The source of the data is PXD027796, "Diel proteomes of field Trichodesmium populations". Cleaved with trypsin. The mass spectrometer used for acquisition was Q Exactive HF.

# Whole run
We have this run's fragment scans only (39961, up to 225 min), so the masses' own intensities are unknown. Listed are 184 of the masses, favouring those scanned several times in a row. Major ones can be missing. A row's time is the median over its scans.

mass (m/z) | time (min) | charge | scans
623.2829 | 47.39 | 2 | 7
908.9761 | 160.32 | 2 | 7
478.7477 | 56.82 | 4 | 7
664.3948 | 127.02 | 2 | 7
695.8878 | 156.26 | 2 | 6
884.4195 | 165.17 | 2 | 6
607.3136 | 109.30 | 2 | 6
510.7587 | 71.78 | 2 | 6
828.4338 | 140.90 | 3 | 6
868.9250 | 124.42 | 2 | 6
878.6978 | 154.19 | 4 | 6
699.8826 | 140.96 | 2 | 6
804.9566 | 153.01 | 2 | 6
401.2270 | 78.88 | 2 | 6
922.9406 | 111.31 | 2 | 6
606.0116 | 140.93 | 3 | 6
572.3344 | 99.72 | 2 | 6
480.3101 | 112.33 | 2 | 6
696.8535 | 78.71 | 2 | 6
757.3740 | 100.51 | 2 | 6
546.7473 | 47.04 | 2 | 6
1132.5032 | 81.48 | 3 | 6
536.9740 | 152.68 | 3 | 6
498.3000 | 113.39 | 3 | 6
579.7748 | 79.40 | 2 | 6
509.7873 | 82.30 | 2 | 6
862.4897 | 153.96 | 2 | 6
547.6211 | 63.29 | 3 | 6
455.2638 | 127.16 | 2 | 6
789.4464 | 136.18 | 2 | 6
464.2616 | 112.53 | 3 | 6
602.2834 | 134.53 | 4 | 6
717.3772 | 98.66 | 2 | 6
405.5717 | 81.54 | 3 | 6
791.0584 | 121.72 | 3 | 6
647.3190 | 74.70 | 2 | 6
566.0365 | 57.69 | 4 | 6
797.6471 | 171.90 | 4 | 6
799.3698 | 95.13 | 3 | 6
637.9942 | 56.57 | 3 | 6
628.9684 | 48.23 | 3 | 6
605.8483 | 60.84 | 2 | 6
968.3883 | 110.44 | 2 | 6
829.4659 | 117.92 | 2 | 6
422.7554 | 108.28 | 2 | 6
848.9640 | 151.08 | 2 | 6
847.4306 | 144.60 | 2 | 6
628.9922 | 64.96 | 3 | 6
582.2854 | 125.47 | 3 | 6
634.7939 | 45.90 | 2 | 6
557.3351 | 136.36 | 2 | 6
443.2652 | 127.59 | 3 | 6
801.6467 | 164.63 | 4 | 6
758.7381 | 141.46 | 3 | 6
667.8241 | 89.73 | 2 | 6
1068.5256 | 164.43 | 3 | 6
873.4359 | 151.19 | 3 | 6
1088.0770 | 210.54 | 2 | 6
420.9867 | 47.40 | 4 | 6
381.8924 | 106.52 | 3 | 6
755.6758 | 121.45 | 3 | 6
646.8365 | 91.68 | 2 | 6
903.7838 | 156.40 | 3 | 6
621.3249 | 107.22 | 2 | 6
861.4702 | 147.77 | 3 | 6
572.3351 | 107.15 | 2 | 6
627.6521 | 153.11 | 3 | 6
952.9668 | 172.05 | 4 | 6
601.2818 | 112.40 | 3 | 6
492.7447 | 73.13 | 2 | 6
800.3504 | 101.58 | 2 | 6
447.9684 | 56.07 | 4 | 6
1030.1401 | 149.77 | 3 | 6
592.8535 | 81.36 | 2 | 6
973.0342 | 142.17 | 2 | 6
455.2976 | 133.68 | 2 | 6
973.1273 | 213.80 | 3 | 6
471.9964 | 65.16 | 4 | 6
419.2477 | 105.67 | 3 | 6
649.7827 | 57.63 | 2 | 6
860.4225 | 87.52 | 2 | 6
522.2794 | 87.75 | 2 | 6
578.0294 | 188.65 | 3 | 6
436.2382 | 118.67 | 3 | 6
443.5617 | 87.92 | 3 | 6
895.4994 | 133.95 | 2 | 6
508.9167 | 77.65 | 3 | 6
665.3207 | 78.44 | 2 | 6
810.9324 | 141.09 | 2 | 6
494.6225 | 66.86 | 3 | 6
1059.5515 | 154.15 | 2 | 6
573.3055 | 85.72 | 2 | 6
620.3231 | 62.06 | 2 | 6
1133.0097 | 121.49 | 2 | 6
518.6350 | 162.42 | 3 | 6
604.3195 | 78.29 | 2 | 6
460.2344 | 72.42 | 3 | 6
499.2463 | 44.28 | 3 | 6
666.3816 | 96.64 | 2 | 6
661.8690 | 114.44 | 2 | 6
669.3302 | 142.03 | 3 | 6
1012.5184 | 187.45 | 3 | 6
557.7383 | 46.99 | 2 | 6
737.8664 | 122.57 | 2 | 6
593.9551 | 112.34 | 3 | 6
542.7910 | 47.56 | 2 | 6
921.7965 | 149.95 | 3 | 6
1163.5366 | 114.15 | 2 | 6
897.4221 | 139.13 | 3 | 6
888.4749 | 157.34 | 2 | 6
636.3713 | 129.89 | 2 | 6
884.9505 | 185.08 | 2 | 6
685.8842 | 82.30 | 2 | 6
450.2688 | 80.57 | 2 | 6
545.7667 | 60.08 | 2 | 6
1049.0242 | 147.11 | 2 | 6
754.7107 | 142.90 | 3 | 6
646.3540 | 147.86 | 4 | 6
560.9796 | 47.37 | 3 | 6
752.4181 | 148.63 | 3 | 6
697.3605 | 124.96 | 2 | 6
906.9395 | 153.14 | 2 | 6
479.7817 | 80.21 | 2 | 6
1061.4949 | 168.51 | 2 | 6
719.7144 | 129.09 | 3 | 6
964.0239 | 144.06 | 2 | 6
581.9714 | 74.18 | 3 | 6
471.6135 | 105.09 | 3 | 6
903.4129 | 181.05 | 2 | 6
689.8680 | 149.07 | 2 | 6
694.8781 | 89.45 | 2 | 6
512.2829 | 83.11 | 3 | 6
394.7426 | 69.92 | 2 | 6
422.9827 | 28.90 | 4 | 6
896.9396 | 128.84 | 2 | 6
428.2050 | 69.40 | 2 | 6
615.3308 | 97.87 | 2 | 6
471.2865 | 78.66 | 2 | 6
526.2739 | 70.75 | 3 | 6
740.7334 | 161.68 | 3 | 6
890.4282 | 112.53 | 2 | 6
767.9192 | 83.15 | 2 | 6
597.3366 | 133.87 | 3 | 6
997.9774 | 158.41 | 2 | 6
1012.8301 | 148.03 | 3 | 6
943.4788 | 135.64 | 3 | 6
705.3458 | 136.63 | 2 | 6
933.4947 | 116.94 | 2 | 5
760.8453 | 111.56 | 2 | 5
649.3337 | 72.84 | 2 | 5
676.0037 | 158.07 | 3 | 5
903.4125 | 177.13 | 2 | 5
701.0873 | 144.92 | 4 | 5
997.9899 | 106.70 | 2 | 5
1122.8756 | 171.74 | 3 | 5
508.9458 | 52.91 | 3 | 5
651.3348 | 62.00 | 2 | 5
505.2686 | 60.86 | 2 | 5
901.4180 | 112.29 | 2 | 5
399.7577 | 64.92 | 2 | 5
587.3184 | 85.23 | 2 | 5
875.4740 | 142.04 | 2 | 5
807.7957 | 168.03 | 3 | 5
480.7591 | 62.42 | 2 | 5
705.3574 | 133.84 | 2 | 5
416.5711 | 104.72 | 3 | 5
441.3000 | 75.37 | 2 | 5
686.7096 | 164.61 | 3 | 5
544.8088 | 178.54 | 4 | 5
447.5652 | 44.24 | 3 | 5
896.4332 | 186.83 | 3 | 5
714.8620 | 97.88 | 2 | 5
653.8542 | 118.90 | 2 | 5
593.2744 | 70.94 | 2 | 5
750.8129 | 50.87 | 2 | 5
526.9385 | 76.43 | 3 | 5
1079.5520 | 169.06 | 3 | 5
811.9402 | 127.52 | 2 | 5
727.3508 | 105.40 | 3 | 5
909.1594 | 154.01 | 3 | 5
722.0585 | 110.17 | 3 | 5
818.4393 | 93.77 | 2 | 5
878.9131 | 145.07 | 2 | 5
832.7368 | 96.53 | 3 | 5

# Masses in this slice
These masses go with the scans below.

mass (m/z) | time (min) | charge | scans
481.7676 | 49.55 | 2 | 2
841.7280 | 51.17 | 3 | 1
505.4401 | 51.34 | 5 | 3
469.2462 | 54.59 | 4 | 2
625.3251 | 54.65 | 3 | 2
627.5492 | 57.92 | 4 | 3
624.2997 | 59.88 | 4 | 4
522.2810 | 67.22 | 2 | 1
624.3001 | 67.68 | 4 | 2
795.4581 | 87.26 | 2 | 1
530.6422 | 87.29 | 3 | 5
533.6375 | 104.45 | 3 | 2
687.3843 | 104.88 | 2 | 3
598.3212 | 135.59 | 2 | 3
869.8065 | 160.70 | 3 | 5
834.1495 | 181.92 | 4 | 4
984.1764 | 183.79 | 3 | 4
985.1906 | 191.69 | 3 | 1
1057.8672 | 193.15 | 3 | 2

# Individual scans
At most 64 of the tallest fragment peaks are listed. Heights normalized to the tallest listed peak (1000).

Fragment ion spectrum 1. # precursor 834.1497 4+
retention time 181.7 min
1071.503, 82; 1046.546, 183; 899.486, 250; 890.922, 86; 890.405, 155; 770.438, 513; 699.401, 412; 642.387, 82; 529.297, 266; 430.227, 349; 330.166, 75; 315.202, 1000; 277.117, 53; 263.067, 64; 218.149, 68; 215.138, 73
Marked peaks:
y2: 218.15
internal DM[+15.9949]: 263.07
internal EF: 277.12
y3: 315.20
y4: 430.23
y5: 529.30
y6: 642.39
y7: 699.40
y8: 770.44
b16^2: 890.41
y9: 899.49
y10: 1046.55
Suggested sequence: VKEKDFNTGFNAANNEFVDM[+15.9949]FEAGIVDPAK, 90%

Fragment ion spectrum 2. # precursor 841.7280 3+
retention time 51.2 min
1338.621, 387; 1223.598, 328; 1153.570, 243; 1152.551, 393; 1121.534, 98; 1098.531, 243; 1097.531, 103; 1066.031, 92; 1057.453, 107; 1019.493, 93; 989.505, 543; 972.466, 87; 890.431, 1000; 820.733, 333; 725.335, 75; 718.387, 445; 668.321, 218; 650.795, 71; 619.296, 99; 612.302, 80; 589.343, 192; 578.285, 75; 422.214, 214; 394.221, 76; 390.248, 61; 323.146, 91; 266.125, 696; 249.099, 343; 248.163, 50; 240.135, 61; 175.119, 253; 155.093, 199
Marked peaks:
y1: 175.12
b2-NH3: 249.10
b2: 266.13
b3: 323.15
y3: 390.25
a4: 394.22
b4: 422.21
y5: 589.34
y11^2: 612.30
b12^2: 650.80
b6: 668.32
y6: 718.39
b7: 725.34
y8: 890.43
y9-NH3: 972.47
y9: 989.51
b10: 1057.45
y10: 1152.55
y11: 1223.60
y12: 1338.62
Suggested sequence: HQGVM[+15.9949]VGM[+15.9949]GQKDAYVGDEAQSKR, 99%

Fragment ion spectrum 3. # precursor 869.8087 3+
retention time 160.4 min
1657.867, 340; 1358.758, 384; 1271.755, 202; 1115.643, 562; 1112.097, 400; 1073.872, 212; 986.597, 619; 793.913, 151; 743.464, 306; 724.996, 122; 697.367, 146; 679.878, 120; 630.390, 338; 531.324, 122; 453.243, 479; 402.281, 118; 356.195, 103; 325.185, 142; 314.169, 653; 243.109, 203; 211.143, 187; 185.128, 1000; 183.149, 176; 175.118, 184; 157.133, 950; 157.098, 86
Marked peaks:
internal GV: 157.10
a2: 157.13
y1: 175.12
internal PL-CO: 183.15
b2: 185.13
internal PL: 211.14
internal NQ: 243.11
b3: 314.17
internal PLN: 325.19
y3: 402.28
internal PLNQ: 453.24
y4: 531.32
y5: 630.39
y13^2: 679.88
y6: 743.46
y15^2: 793.91
y9: 986.60
y21^2: 1112.10
y10: 1115.64
y13: 1358.76
y16: 1657.87
Suggested sequence: ALEAPLNQIANNSGVEGSVIVEKVR, 99%

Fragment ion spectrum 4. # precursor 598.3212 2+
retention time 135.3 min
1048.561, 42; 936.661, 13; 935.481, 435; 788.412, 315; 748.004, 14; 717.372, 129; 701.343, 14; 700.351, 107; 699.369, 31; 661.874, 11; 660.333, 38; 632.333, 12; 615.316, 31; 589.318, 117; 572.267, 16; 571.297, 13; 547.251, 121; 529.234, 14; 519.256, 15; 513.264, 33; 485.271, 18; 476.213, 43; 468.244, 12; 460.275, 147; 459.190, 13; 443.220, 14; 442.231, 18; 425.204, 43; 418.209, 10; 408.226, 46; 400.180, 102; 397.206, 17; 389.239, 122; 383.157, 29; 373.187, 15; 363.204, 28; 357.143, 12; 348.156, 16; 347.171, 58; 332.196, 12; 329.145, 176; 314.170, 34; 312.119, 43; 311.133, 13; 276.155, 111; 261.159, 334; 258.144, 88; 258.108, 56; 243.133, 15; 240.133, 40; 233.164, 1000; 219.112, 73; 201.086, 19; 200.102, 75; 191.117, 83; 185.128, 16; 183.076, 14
Marked peaks:
internal EA-H2O: 183.08
internal AI: 185.13
internal FA-CO: 191.12
internal AQ: 200.10
internal EA: 201.09
internal FA: 219.11
a2: 233.16
internal IE: 243.13
internal QE: 258.11
y2-H2O: 258.14
b2: 261.16
y2: 276.16
internal AQE-H2O: 311.13
internal EAI: 314.17
internal AQE: 329.15
internal LFA: 332.20
internal FAQ: 347.17
y3: 389.24
internal AQEA: 400.18
b3: 408.23
internal QEAI: 442.23
y4: 460.28
y8^2: 468.24
internal FAQE: 476.21
y5: 589.32
y6-H2O: 699.37
y6-NH3: 700.35
y6: 717.37
y7: 788.41
y8: 935.48
y9: 1048.56
Suggested sequence: FLFAQEAIEK, 99%

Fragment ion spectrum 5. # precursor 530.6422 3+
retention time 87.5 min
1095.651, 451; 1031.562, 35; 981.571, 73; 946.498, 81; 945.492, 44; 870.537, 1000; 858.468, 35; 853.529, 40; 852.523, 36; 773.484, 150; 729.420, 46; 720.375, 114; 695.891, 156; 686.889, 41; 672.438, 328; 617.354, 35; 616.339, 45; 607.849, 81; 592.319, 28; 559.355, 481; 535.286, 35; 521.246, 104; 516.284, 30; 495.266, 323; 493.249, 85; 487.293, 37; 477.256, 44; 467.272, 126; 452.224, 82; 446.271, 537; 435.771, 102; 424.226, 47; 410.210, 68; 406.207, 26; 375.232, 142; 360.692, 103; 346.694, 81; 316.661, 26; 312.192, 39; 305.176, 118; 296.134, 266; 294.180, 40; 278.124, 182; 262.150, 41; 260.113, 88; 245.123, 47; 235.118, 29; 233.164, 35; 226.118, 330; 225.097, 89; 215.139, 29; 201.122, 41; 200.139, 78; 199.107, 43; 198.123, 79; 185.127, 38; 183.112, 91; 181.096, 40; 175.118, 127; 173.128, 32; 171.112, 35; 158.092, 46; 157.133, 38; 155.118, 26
Marked peaks:
internal LA-CO: 157.13
y1-NH3: 158.09
internal PT-CO: 171.11
internal LS-CO: 173.13
y1: 175.12
internal PT-H2O: 181.10
b2-NH3: 183.11
internal LA: 185.13
internal PQ-CO: 198.12
internal PT: 199.11
b2: 200.14
internal LS: 201.12
internal TL: 215.14
internal SH: 225.10
internal PQ: 226.12
internal HP: 235.12
y2-NH3: 245.12
y2: 262.15
internal ASH-H2O: 278.12
internal PTL-H2O: 294.18
internal ASH: 296.13
internal PTL: 312.19
b7^2: 360.69
y3: 375.23
internal KASH: 424.23
y8^2: 435.77
y4: 446.27
a5: 467.27
b5-H2O: 477.26
b5: 495.27
b10^2: 516.28
y5: 559.36
b6: 592.32
y11-H2O^2: 607.85
y6: 672.44
y13-H2O^2: 686.89
y13^2: 695.89
b7: 720.38
y7: 773.48
y8-H2O: 852.52
y8: 870.54
y9-NH3: 981.57
b10: 1031.56
y10: 1095.65
Suggested sequence: AKASHPQPTLLALSR, 99%

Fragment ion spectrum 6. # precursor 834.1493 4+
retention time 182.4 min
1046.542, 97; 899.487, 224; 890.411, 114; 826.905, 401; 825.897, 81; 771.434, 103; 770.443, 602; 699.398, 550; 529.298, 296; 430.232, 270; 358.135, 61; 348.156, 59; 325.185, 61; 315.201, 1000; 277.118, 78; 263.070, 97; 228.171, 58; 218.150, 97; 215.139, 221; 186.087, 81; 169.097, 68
Same precursor as scan 1. Recurring here: that scan's y2, y3, y4, y5, y7, y8, y9 and y10.
Marked peaks:
internal PA: 169.10
internal NA: 186.09
y2: 218.15
b2: 228.17
internal DM[+15.9949]: 263.07
internal EF: 277.12
y3: 315.20
internal FEA: 348.16
internal NNE: 358.14
y4: 430.23
y5: 529.30
y7: 699.40
y8: 770.44
b15^2: 825.90
b16^2: 890.41
y9: 899.49
y10: 1046.54
Suggested sequence: VKEKDFNTGFNAANNEFVDM[+15.9949]FEAGIVDPAK, 90%

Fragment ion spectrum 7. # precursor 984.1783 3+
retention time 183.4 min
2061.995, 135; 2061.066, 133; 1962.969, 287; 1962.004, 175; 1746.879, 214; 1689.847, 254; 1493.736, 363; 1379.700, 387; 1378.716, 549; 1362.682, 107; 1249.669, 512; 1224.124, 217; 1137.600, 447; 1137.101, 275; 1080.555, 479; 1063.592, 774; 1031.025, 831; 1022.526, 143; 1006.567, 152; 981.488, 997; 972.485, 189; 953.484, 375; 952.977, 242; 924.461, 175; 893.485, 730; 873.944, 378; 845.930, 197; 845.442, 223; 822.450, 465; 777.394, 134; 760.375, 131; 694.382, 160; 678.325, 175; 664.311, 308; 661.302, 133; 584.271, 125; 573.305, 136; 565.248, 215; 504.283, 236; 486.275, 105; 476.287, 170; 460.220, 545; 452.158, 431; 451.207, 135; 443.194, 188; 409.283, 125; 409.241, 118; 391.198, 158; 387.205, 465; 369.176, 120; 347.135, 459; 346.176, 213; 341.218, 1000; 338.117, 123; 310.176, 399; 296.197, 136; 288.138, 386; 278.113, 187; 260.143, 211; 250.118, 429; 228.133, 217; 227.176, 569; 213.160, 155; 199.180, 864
Marked peaks:
a2: 199.18
internal LV: 213.16
b2: 227.18
internal IN: 228.13
internal NY-CO: 250.12
internal C[+71.0371]L-CO: 260.14
internal NY: 278.11
internal C[+71.0371]L: 288.14
y2: 310.18
internal YC[+71.0371]: 338.12
b3: 341.22
internal GPVD: 369.18
internal C[+71.0371]LV: 387.21
internal INY: 391.20
y3: 409.24
internal NYC[+71.0371]: 452.16
a4: 476.29
b4-H2O: 486.28
b4: 504.28
internal INYC[+71.0371]: 565.25
b5-NH3: 661.30
b5: 678.33
y5: 694.38
y7: 822.45
y15^2: 845.44
y16^2: 873.94
y8: 893.49
y17^2: 924.46
y18^2: 952.98
y18^2+i: 953.48
y19-H2O^2: 972.49
y19^2: 981.49
y9: 1006.57
y20^2: 1031.03
y10: 1063.59
y21^2: 1080.56
y22^2: 1137.10
y22^2+i: 1137.60
y23^2: 1224.12
y11: 1249.67
y25^2: 1362.68
y12: 1378.72
y13: 1493.74
y15: 1689.85
y16: 1746.88
y20: 2061.07
Suggested sequence: LINYC[+71.0371]LVVGGTGPVDEWGIAGAREVYK, 90%

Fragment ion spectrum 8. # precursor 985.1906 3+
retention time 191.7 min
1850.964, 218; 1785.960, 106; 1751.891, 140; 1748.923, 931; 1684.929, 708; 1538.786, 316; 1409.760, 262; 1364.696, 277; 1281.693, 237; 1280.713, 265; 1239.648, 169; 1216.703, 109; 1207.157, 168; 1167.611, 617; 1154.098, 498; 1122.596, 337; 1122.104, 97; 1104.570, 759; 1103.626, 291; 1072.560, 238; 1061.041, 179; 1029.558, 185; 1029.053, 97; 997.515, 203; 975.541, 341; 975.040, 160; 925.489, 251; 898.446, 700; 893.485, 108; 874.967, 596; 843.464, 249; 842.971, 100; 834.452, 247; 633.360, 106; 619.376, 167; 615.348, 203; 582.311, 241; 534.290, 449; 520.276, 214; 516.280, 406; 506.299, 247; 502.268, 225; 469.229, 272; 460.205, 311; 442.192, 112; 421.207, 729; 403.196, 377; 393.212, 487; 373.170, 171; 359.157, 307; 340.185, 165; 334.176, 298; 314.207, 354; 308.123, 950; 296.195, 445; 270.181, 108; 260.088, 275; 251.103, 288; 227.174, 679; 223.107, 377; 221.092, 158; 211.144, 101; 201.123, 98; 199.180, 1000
Marked peaks:
a2: 199.18
internal IS: 201.12
internal PI: 211.14
internal YG: 221.09
internal SY-CO: 223.11
b2: 227.17
internal SY: 251.10
internal SGD: 260.09
internal GIV: 270.18
b3-H2O: 296.20
internal SYG: 308.12
b3: 314.21
internal YGI: 334.18
internal PIE: 340.19
internal VSGD: 359.16
internal GDVT: 373.17
y3-CH4SO: 393.21
y6^2: 421.21
internal PIEE: 469.23
a5: 506.30
b5-H2O: 516.28
b5: 534.29
internal PIEEI: 582.31
y7-CH4SO: 834.45
y15-CH4SO^2: 842.97
y15^2: 874.97
y16-CH4SO^2: 893.49
y7: 898.45
y16^2: 925.49
y17^2: 975.04
y17^2+i: 975.54
y8: 997.52
y19-CH4SO^2: 1029.05
y19-CH4SO^2+i: 1029.56
y19^2: 1061.04
y20-CH4SO^2: 1072.56
y10-CH4SO: 1103.63
y20^2: 1104.57
y21-CH4SO^2: 1122.10
y21^2: 1154.10
y10: 1167.61
y11-CH4SO: 1216.70
y11: 1280.71
y12: 1409.76
y13: 1538.79
y15-CH4SO: 1684.93
y15: 1748.92
Suggested sequence: LISYGIVSGDVTPIEEIGLVGVREM[+15.9949]YK, 99%

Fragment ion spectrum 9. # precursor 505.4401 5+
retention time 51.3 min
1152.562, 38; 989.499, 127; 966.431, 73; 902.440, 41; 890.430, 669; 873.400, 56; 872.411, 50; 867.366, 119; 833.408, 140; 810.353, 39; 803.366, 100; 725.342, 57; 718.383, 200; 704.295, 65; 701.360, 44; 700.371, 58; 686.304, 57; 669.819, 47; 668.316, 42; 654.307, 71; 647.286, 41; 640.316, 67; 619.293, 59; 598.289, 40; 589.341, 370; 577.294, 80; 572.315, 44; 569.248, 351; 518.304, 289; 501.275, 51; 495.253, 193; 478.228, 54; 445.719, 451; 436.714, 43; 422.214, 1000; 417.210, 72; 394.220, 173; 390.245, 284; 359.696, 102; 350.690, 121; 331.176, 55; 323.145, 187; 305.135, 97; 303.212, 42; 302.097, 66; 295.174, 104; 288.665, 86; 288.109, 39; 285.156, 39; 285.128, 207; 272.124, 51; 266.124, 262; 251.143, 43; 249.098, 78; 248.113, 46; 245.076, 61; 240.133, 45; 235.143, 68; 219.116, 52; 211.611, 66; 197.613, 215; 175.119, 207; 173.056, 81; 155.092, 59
The same neutral mass as scan 2, in a different charge state and at about the same time. The peaks in common include scan 2's b7, y1, y3, y5, y6, y8, y9 and y10.
Marked peaks:
internal GD: 173.06
y1: 175.12
b4^2: 211.61
y6^3: 240.13
internal DE: 245.08
b2-H2O: 248.11
b2-NH3: 249.10
y4-NH3^2: 251.14
b2: 266.12
internal VGD: 272.12
b5^2: 285.13
internal QGV: 285.16
y5^2: 295.17
internal GDE: 302.10
y2: 303.21
b3-H2O: 305.14
b3: 323.15
y6-H2O^2: 350.69
y6^2: 359.70
y3: 390.25
a4: 394.22
y7^2: 417.21
b4: 422.21
y8-H2O^2: 436.71
y8^2: 445.72
internal KDAY: 478.23
y9^2: 495.25
y4-NH3: 501.28
y4: 518.30
b5: 569.25
y5-NH3: 572.32
y5: 589.34
y17^3: 619.29
b6: 668.32
y12^2: 669.82
b13^2: 686.30
y6-H2O: 700.37
y6-NH3: 701.36
y6: 718.38
b7: 725.34
y7: 833.41
y8-NH3: 873.40
y8: 890.43
y9: 989.50
y10: 1152.56
Suggested sequence: HQGVM[+15.9949]VGM[+15.9949]GQKDAYVGDEAQSKR, 75% / HQGVM[+15.9949]VGMGQKDSYVGDEAQSKR, 25%

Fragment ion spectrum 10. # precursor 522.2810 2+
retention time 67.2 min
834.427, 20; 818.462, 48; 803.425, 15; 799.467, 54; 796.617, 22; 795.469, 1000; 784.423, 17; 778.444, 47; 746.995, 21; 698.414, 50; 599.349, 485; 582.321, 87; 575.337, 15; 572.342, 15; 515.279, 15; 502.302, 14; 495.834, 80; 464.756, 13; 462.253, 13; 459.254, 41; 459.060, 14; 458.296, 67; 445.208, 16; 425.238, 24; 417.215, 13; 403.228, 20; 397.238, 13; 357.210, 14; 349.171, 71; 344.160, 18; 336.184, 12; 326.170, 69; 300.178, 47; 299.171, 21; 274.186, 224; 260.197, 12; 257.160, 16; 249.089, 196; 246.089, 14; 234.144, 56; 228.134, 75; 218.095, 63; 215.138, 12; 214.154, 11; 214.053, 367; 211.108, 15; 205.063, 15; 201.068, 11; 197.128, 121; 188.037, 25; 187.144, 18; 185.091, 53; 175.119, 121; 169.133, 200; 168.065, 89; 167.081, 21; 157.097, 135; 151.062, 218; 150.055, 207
Marked peaks:
internal PV-CO: 169.13
y1: 175.12
b2-CH4SO: 185.09
internal PV: 197.13
b2: 249.09
y2-NH3: 257.16
y2: 274.19
y5^2: 300.18
internal PVE: 326.17
internal M[+15.9949]PV: 344.16
y3: 403.23
a4: 417.22
internal VPVE: 425.24
b4: 445.21
y4: 502.30
y5-NH3: 582.32
y5: 599.35
y6: 698.41
y7-NH3: 778.44
y7: 795.47
Suggested sequence: TM[+15.9949]PVPVEVR, 99%

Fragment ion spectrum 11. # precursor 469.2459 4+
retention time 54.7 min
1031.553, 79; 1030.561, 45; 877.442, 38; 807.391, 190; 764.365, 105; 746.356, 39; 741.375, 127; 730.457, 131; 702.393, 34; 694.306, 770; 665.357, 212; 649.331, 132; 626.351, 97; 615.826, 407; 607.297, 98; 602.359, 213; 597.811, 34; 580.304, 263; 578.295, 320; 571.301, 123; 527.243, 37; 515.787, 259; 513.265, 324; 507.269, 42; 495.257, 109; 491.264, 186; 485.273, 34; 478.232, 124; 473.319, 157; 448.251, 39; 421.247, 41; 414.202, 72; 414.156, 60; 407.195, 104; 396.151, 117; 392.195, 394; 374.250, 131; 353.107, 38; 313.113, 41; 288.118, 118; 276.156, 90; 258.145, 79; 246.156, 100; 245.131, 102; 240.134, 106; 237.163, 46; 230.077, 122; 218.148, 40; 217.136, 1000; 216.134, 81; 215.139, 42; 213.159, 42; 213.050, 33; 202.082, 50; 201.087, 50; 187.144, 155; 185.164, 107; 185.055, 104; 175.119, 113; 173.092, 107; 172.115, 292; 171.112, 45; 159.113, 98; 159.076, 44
Marked peaks:
y1: 175.12
a2: 202.08
b2-NH3: 213.05
b2: 230.08
y4^2: 237.16
y2: 246.16
b3-H2O: 313.11
y3: 374.25
y7-H2O^2: 421.25
y4: 473.32
y9-NH3^2: 507.27
y9^2: 515.79
b5-H2O: 527.24
y10-H2O^2: 571.30
y10^2: 580.30
y5: 602.36
y11^2: 615.83
y12^2: 665.36
y6: 730.46
y9: 1030.56
Suggested sequence: DNTTIVAEGNEKEVKAR, 99%

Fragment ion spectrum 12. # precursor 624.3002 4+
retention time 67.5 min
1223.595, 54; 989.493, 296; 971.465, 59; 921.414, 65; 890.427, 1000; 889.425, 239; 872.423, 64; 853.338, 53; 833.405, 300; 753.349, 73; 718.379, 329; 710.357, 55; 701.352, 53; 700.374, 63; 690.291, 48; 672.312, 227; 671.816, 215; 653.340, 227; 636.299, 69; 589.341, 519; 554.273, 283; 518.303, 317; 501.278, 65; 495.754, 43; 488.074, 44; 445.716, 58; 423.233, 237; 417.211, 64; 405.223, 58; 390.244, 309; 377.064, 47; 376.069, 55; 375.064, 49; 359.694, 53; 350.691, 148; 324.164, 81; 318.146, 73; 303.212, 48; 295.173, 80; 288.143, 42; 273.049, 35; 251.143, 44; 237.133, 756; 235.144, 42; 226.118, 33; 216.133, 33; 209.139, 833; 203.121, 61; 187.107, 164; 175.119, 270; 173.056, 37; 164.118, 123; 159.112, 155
Marked peaks:
internal GD: 173.06
y1: 175.12
internal SK: 216.13
y4-NH3^2: 251.14
y5^2: 295.17
y2: 303.21
b6-NH3^2: 318.15
y6-H2O^2: 350.69
y6^2: 359.69
y3: 390.24
y7^2: 417.21
y8^2: 445.72
y4-NH3: 501.28
y4: 518.30
y5: 589.34
y6-H2O: 700.37
y6-NH3: 701.35
y6: 718.38
y7: 833.41
y8-H2O: 872.42
y8: 890.43
y9: 989.49
y11: 1223.60
Suggested sequence: HQGVMVGMGQKDAYVGDEAQSKR with an M+3 precursor, 50% / HQ[+0.9840]GVMVGMGQKDAYVGDEAQSKR with an M+2 precursor, 25% / HQGVMVGMGQ[+0.9840]KDAYVGDEAQSKR with an M+2 precursor, 15%

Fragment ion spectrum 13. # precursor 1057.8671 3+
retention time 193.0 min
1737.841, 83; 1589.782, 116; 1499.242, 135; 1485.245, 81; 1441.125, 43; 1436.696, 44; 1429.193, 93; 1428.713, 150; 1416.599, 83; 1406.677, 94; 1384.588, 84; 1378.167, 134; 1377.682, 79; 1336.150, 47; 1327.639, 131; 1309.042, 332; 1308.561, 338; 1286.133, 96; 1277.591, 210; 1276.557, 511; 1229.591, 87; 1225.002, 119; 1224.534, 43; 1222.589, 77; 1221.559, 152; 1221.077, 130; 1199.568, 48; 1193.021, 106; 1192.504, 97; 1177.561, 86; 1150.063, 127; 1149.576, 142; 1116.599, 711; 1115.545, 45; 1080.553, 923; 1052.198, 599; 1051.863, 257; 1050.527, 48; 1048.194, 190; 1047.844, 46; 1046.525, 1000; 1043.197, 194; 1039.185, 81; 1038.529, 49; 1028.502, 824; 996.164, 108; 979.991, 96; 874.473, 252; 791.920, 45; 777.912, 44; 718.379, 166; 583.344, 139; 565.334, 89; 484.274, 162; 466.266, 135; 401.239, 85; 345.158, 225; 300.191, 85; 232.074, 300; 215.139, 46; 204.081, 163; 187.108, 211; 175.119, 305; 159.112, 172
Marked peaks:
a2: 159.11
y1: 175.12
b2: 187.11
internal IT: 215.14
b3: 300.19
b4: 401.24
b5-H2O: 484.27
b6-H2O: 583.34
b15^2: 718.38
b16^2: 791.92
y8: 874.47
b21^2: 1028.50
y20^2: 1046.53
p-H2O^3: 1051.86
p-NH3^3: 1052.20
b11: 1080.55
y10: 1116.60
y23-NH3^2: 1177.56
y25^2: 1286.13
y28^2: 1436.70
b30^2: 1499.24
y15: 1589.78
Suggested sequence: SVITTVVTAADAAGRFPSSSDLESVQGSIQR + a sodium ion in place of a proton (+21.982 Da) (site open), 40%

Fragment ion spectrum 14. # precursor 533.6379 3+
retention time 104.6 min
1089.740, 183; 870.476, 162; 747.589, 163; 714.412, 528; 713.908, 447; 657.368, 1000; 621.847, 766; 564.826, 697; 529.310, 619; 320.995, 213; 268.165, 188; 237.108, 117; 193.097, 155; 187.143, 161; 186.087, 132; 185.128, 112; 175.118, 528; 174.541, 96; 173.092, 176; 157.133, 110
Marked peaks:
internal LA-CO: 157.13
b2: 173.09
y1: 175.12
internal LA: 185.13
internal AN: 186.09
b3-H2O: 268.17
y9^2: 529.31
y10^2: 564.83
y11^2: 621.85
y12^2: 657.37
y13^2: 713.91
y13^2+i: 714.41
y7-NH3: 870.48
Suggested sequence: ATLANAGISQIRVER, 90%

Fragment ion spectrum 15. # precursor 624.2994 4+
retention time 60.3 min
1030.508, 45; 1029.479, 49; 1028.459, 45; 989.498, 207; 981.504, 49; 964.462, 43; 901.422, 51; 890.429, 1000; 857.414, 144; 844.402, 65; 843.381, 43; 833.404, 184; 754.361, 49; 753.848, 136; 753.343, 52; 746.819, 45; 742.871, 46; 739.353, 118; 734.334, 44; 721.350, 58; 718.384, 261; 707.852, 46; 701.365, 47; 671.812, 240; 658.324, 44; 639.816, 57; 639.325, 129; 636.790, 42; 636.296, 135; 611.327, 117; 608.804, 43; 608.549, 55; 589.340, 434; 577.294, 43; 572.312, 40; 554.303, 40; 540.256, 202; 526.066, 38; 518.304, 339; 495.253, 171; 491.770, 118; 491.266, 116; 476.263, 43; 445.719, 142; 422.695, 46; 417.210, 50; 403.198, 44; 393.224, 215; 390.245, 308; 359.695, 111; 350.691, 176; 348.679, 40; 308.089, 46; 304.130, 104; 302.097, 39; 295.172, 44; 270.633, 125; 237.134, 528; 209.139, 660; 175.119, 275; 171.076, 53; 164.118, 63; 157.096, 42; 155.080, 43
Marked peaks:
internal GV: 157.10
y1: 175.12
y5^2: 295.17
internal GDE: 302.10
y6-H2O^2: 350.69
y6^2: 359.70
y3: 390.25
y7^2: 417.21
y8^2: 445.72
y9^2: 495.25
y4: 518.30
y5-NH3: 572.31
y5: 589.34
y6: 718.38
y7: 833.40
y8: 890.43
y9: 989.50
Suggested sequence: HQ[+0.9840]GVMVGMGQKDAYVGDEAQSKR with an M+2 precursor, 50% / HQGVMVGMGQ[+0.9840]KDAYVGDEAQSKR with an M+2 precursor, 30% / HQGVMVGMGQKDAYVGDEAQSKR with an M+3 precursor, 10%

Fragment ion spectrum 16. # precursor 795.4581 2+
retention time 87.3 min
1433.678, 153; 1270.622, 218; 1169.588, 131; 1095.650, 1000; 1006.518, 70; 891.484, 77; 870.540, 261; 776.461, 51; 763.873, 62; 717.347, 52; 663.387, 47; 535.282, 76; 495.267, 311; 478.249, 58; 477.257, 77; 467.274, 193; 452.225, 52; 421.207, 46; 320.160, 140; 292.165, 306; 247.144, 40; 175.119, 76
The same neutral mass as scan 5, at another charge and at about the same time. Shared peaks include that scan's b5, y1, y8 and y10.
Marked peaks:
y1: 175.12
a5: 467.27
b5-H2O: 477.26
b5-NH3: 478.25
b5: 495.27
y8: 870.54
y10: 1095.65
Suggested sequence: AKASHPQPTLLALSR, 60%

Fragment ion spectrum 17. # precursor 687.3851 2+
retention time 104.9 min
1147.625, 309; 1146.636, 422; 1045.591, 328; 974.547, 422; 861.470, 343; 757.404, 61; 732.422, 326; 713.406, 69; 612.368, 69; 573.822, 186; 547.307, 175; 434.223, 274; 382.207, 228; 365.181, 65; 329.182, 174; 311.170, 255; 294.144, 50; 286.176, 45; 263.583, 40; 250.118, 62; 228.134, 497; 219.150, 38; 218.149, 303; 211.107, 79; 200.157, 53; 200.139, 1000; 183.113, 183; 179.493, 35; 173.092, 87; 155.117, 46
Marked peaks:
internal TA: 173.09
a2: 200.14
b2-NH3: 211.11
y2: 218.15
b2: 228.13
internal LTA: 286.18
b3-H2O: 311.17
b3: 329.18
b4-H2O: 382.21
y4: 434.22
y5: 547.31
y11^2: 573.82
y7: 732.42
y8: 861.47
y9: 974.55
y10: 1045.59
y11: 1146.64
Suggested sequence: NLTALEGKISEAK, 99%

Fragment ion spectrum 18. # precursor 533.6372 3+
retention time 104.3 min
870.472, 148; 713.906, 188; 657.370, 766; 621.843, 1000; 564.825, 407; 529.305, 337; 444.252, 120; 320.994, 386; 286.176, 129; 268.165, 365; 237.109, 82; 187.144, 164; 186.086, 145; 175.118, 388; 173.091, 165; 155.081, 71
Same precursor as scan 14 and at about the same time. Shared peaks include scan 14's b2, y1, y9^2, y10^2, y11^2, y12^2 and y13^2.
Marked peaks:
b2-H2O: 155.08
b2: 173.09
y1: 175.12
internal AN: 186.09
b3-H2O: 268.17
b3: 286.18
y7^2: 444.25
y9^2: 529.31
y10^2: 564.83
y11^2: 621.84
y12^2: 657.37
y13^2: 713.91
y7-NH3: 870.47
Suggested sequence: ATLANAGISQIRVER, 99%

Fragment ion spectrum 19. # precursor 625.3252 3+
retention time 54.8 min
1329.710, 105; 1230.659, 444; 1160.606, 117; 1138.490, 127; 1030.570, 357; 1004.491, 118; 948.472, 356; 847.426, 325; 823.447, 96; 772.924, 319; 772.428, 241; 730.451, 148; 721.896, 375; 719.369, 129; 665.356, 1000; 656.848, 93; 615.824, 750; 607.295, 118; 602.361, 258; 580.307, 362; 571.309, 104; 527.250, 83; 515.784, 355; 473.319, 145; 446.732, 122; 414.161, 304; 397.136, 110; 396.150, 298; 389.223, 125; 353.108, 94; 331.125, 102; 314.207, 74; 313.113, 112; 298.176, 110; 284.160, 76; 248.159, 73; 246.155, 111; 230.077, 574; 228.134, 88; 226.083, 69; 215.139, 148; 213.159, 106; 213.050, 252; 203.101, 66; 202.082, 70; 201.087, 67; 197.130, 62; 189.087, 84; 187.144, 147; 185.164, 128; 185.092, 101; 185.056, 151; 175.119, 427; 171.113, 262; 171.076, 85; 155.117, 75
Same neutral mass as scan 11, at another charge and at about the same time. The peaks in common include scan 11's y4, y5, y6, y9, y9^2, y10^2, y11^2 and y12^2.
Marked peaks:
internal VA: 171.11
y1: 175.12
internal TT-H2O: 185.09
internal IV-CO: 185.16
internal TI-CO: 187.14
internal TI-H2O: 197.13
internal AE: 201.09
a2: 202.08
internal TT: 203.10
b2-NH3: 213.05
internal IV: 213.16
internal TI: 215.14
b2: 230.08
y2: 246.16
b3-H2O: 313.11
internal TIV: 314.21
b3: 331.13
b4-H2O: 414.16
y4: 473.32
y9^2: 515.78
b5-H2O: 527.25
y10-H2O^2: 571.31
y10^2: 580.31
y5: 602.36
y11^2: 615.82
y12-NH3^2: 656.85
y12^2: 665.36
y13^2: 721.90
y6: 730.45
y14^2: 772.43
y14^2+i: 772.92
y9: 1030.57
y11: 1230.66
y12: 1329.71
Suggested sequence: DNTTIVAEGNEKEVKAR, 99%

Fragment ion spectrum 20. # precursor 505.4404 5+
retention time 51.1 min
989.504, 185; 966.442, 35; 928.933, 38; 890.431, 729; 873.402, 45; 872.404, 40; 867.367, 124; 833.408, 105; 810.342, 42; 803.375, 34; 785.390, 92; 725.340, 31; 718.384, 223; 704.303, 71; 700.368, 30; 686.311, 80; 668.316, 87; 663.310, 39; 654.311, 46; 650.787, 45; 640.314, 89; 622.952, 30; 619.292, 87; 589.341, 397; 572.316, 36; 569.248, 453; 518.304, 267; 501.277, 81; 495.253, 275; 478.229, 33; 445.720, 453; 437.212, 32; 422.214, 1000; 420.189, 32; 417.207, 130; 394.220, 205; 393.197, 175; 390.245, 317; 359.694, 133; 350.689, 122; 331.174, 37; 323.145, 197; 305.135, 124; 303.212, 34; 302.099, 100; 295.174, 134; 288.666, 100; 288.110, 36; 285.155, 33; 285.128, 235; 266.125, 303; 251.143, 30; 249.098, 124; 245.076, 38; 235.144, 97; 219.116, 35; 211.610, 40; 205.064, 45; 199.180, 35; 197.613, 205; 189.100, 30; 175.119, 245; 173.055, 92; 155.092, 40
Marked peaks: none
Suggested sequence: unassigned

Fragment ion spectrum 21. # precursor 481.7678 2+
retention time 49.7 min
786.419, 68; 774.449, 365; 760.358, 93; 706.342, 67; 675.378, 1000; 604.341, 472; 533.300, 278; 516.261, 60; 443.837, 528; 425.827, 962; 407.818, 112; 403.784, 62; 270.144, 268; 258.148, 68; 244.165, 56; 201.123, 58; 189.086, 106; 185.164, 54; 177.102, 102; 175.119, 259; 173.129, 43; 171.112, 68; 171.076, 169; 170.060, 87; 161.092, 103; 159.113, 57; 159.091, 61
Marked peaks:
a2: 161.09
b2-H2O: 171.08
internal VA: 171.11
y1: 175.12
b2: 189.09
y5-H2O^2: 258.15
b3-H2O: 270.14
y5: 533.30
y6: 604.34
y7: 675.38
y8: 774.45
Suggested sequence: TSVAASTGLR, 99%

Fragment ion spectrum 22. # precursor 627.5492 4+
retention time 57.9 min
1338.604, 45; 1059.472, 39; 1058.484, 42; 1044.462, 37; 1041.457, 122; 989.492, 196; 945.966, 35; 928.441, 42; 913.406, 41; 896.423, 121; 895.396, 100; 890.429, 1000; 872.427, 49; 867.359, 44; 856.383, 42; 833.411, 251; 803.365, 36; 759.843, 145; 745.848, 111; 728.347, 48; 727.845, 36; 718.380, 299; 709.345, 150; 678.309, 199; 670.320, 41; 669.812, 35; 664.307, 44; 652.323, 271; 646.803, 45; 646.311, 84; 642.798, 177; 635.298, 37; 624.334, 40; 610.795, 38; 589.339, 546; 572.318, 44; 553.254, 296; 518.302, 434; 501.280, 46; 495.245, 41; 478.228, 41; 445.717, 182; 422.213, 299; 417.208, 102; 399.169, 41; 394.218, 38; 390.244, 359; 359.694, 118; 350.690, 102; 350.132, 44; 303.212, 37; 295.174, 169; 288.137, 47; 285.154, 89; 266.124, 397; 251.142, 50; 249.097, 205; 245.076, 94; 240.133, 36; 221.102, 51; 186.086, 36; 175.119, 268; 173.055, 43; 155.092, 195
Relative to scan 2, the neutral mass is about 15.99 Da lighter. Shared peaks include scan 2's b4, y1, y3, y5, y6, y8, y9 and y12. Shifted by that mass, divided by the ion's charge: that scan's b6 to 652.32, b7 to 709.35, b10 to 1041.46, b12^2 to 642.80.
Marked peaks:
internal GD: 173.06
y1: 175.12
internal QG: 186.09
y6^3: 240.13
internal DE: 245.08
b2-NH3: 249.10
y4-NH3^2: 251.14
b2: 266.12
internal QGV: 285.15
internal GVM: 288.14
y5^2: 295.17
y2: 303.21
internal DAY: 350.13
y6-H2O^2: 350.69
y6^2: 359.69
y3: 390.24
a4: 394.22
y7^2: 417.21
b4: 422.21
y8^2: 445.72
internal KDAY: 478.23
y9^2: 495.25
y4-NH3: 501.28
y4: 518.30
b5: 553.25
y5-NH3: 572.32
y5: 589.34
b6-NH3: 635.30
b12^2: 642.80
b6: 652.32
y12^2: 669.81
y12^2+i: 670.32
b13^2: 678.31
b7: 709.35
y6: 718.38
b14^2: 759.84
y7: 833.41
b8: 856.38
y8-H2O: 872.43
y8: 890.43
b17^2: 895.40
b9: 913.41
y17^2: 928.44
y9: 989.49
b10: 1041.46
b20^2: 1059.47
y12: 1338.60
Suggested sequence: HQGVMVGM[+15.9949]GQKDAYVGDEAQSKR, 99%

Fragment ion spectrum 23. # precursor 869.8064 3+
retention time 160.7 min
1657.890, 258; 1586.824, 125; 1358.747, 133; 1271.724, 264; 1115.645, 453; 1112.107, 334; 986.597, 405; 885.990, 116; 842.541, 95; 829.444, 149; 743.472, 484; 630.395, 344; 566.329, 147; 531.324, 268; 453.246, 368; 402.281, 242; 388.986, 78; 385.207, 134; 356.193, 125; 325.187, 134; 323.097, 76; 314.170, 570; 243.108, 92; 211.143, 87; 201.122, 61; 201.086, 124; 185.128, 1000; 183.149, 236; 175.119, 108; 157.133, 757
The same precursor as scan 3 and at about the same time. The peaks in common include scan 3's y4, y5, y6, y9, y10, y13, y16 and y21^2.
Marked peaks:
a2: 157.13
y1: 175.12
internal PL-CO: 183.15
b2: 185.13
internal EA: 201.09
internal PL: 211.14
internal NQ: 243.11
b3: 314.17
internal PLN: 325.19
internal LNQ: 356.19
b4: 385.21
y3: 402.28
internal PLNQ: 453.25
y4: 531.32
internal PLNQI: 566.33
y5: 630.40
y6: 743.47
y16^2: 829.44
y7: 842.54
y17^2: 885.99
y9: 986.60
y21^2: 1112.11
y10: 1115.65
y12: 1271.72
y13: 1358.75
y15: 1586.82
y16: 1657.89
Suggested sequence: ALEAPLNQIANNSGVEGSVIVEKVR, 99%

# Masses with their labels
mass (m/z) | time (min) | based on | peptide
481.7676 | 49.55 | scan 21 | TSVAASTGLR
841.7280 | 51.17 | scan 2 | HQGVM[+15.9949]VGM[+15.9949]GQKDAYVGDEAQSKR
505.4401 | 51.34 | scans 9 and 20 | HQGVM[+15.9949]VGM[+15.9949]GQKDAYVGDEAQSKR (uncertain)
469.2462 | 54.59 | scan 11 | DNTTIVAEGNEKEVKAR
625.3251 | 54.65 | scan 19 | DNTTIVAEGNEKEVKAR
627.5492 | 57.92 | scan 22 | HQGVMVGM[+15.9949]GQKDAYVGDEAQSKR
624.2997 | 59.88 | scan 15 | HQ[+0.9840]GVMVGMGQKDAYVGDEAQSKR with an M+2 precursor (uncertain)
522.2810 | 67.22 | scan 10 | TM[+15.9949]PVPVEVR
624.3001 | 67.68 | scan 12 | HQGVMVGMGQKDAYVGDEAQSKR with an M+3 precursor (uncertain)
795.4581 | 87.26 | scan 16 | AKASHPQPTLLALSR (uncertain)
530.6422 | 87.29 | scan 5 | AKASHPQPTLLALSR
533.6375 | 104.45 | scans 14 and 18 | ATLANAGISQIRVER
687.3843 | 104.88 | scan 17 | NLTALEGKISEAK
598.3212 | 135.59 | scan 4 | FLFAQEAIEK
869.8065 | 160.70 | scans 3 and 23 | ALEAPLNQIANNSGVEGSVIVEKVR
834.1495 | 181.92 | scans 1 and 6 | VKEKDFNTGFNAANNEFVDM[+15.9949]FEAGIVDPAK
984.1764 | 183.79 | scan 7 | LINYC[+71.0371]LVVGGTGPVDEWGIAGAREVYK
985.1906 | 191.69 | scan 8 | LISYGIVSGDVTPIEEIGLVGVREM[+15.9949]YK
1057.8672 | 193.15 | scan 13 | SVITTVVTAADAAGRFPSSSDLESVQGSIQR with a sodium ion in place of a proton (+21.982 Da) (unlocalised) (only a guess)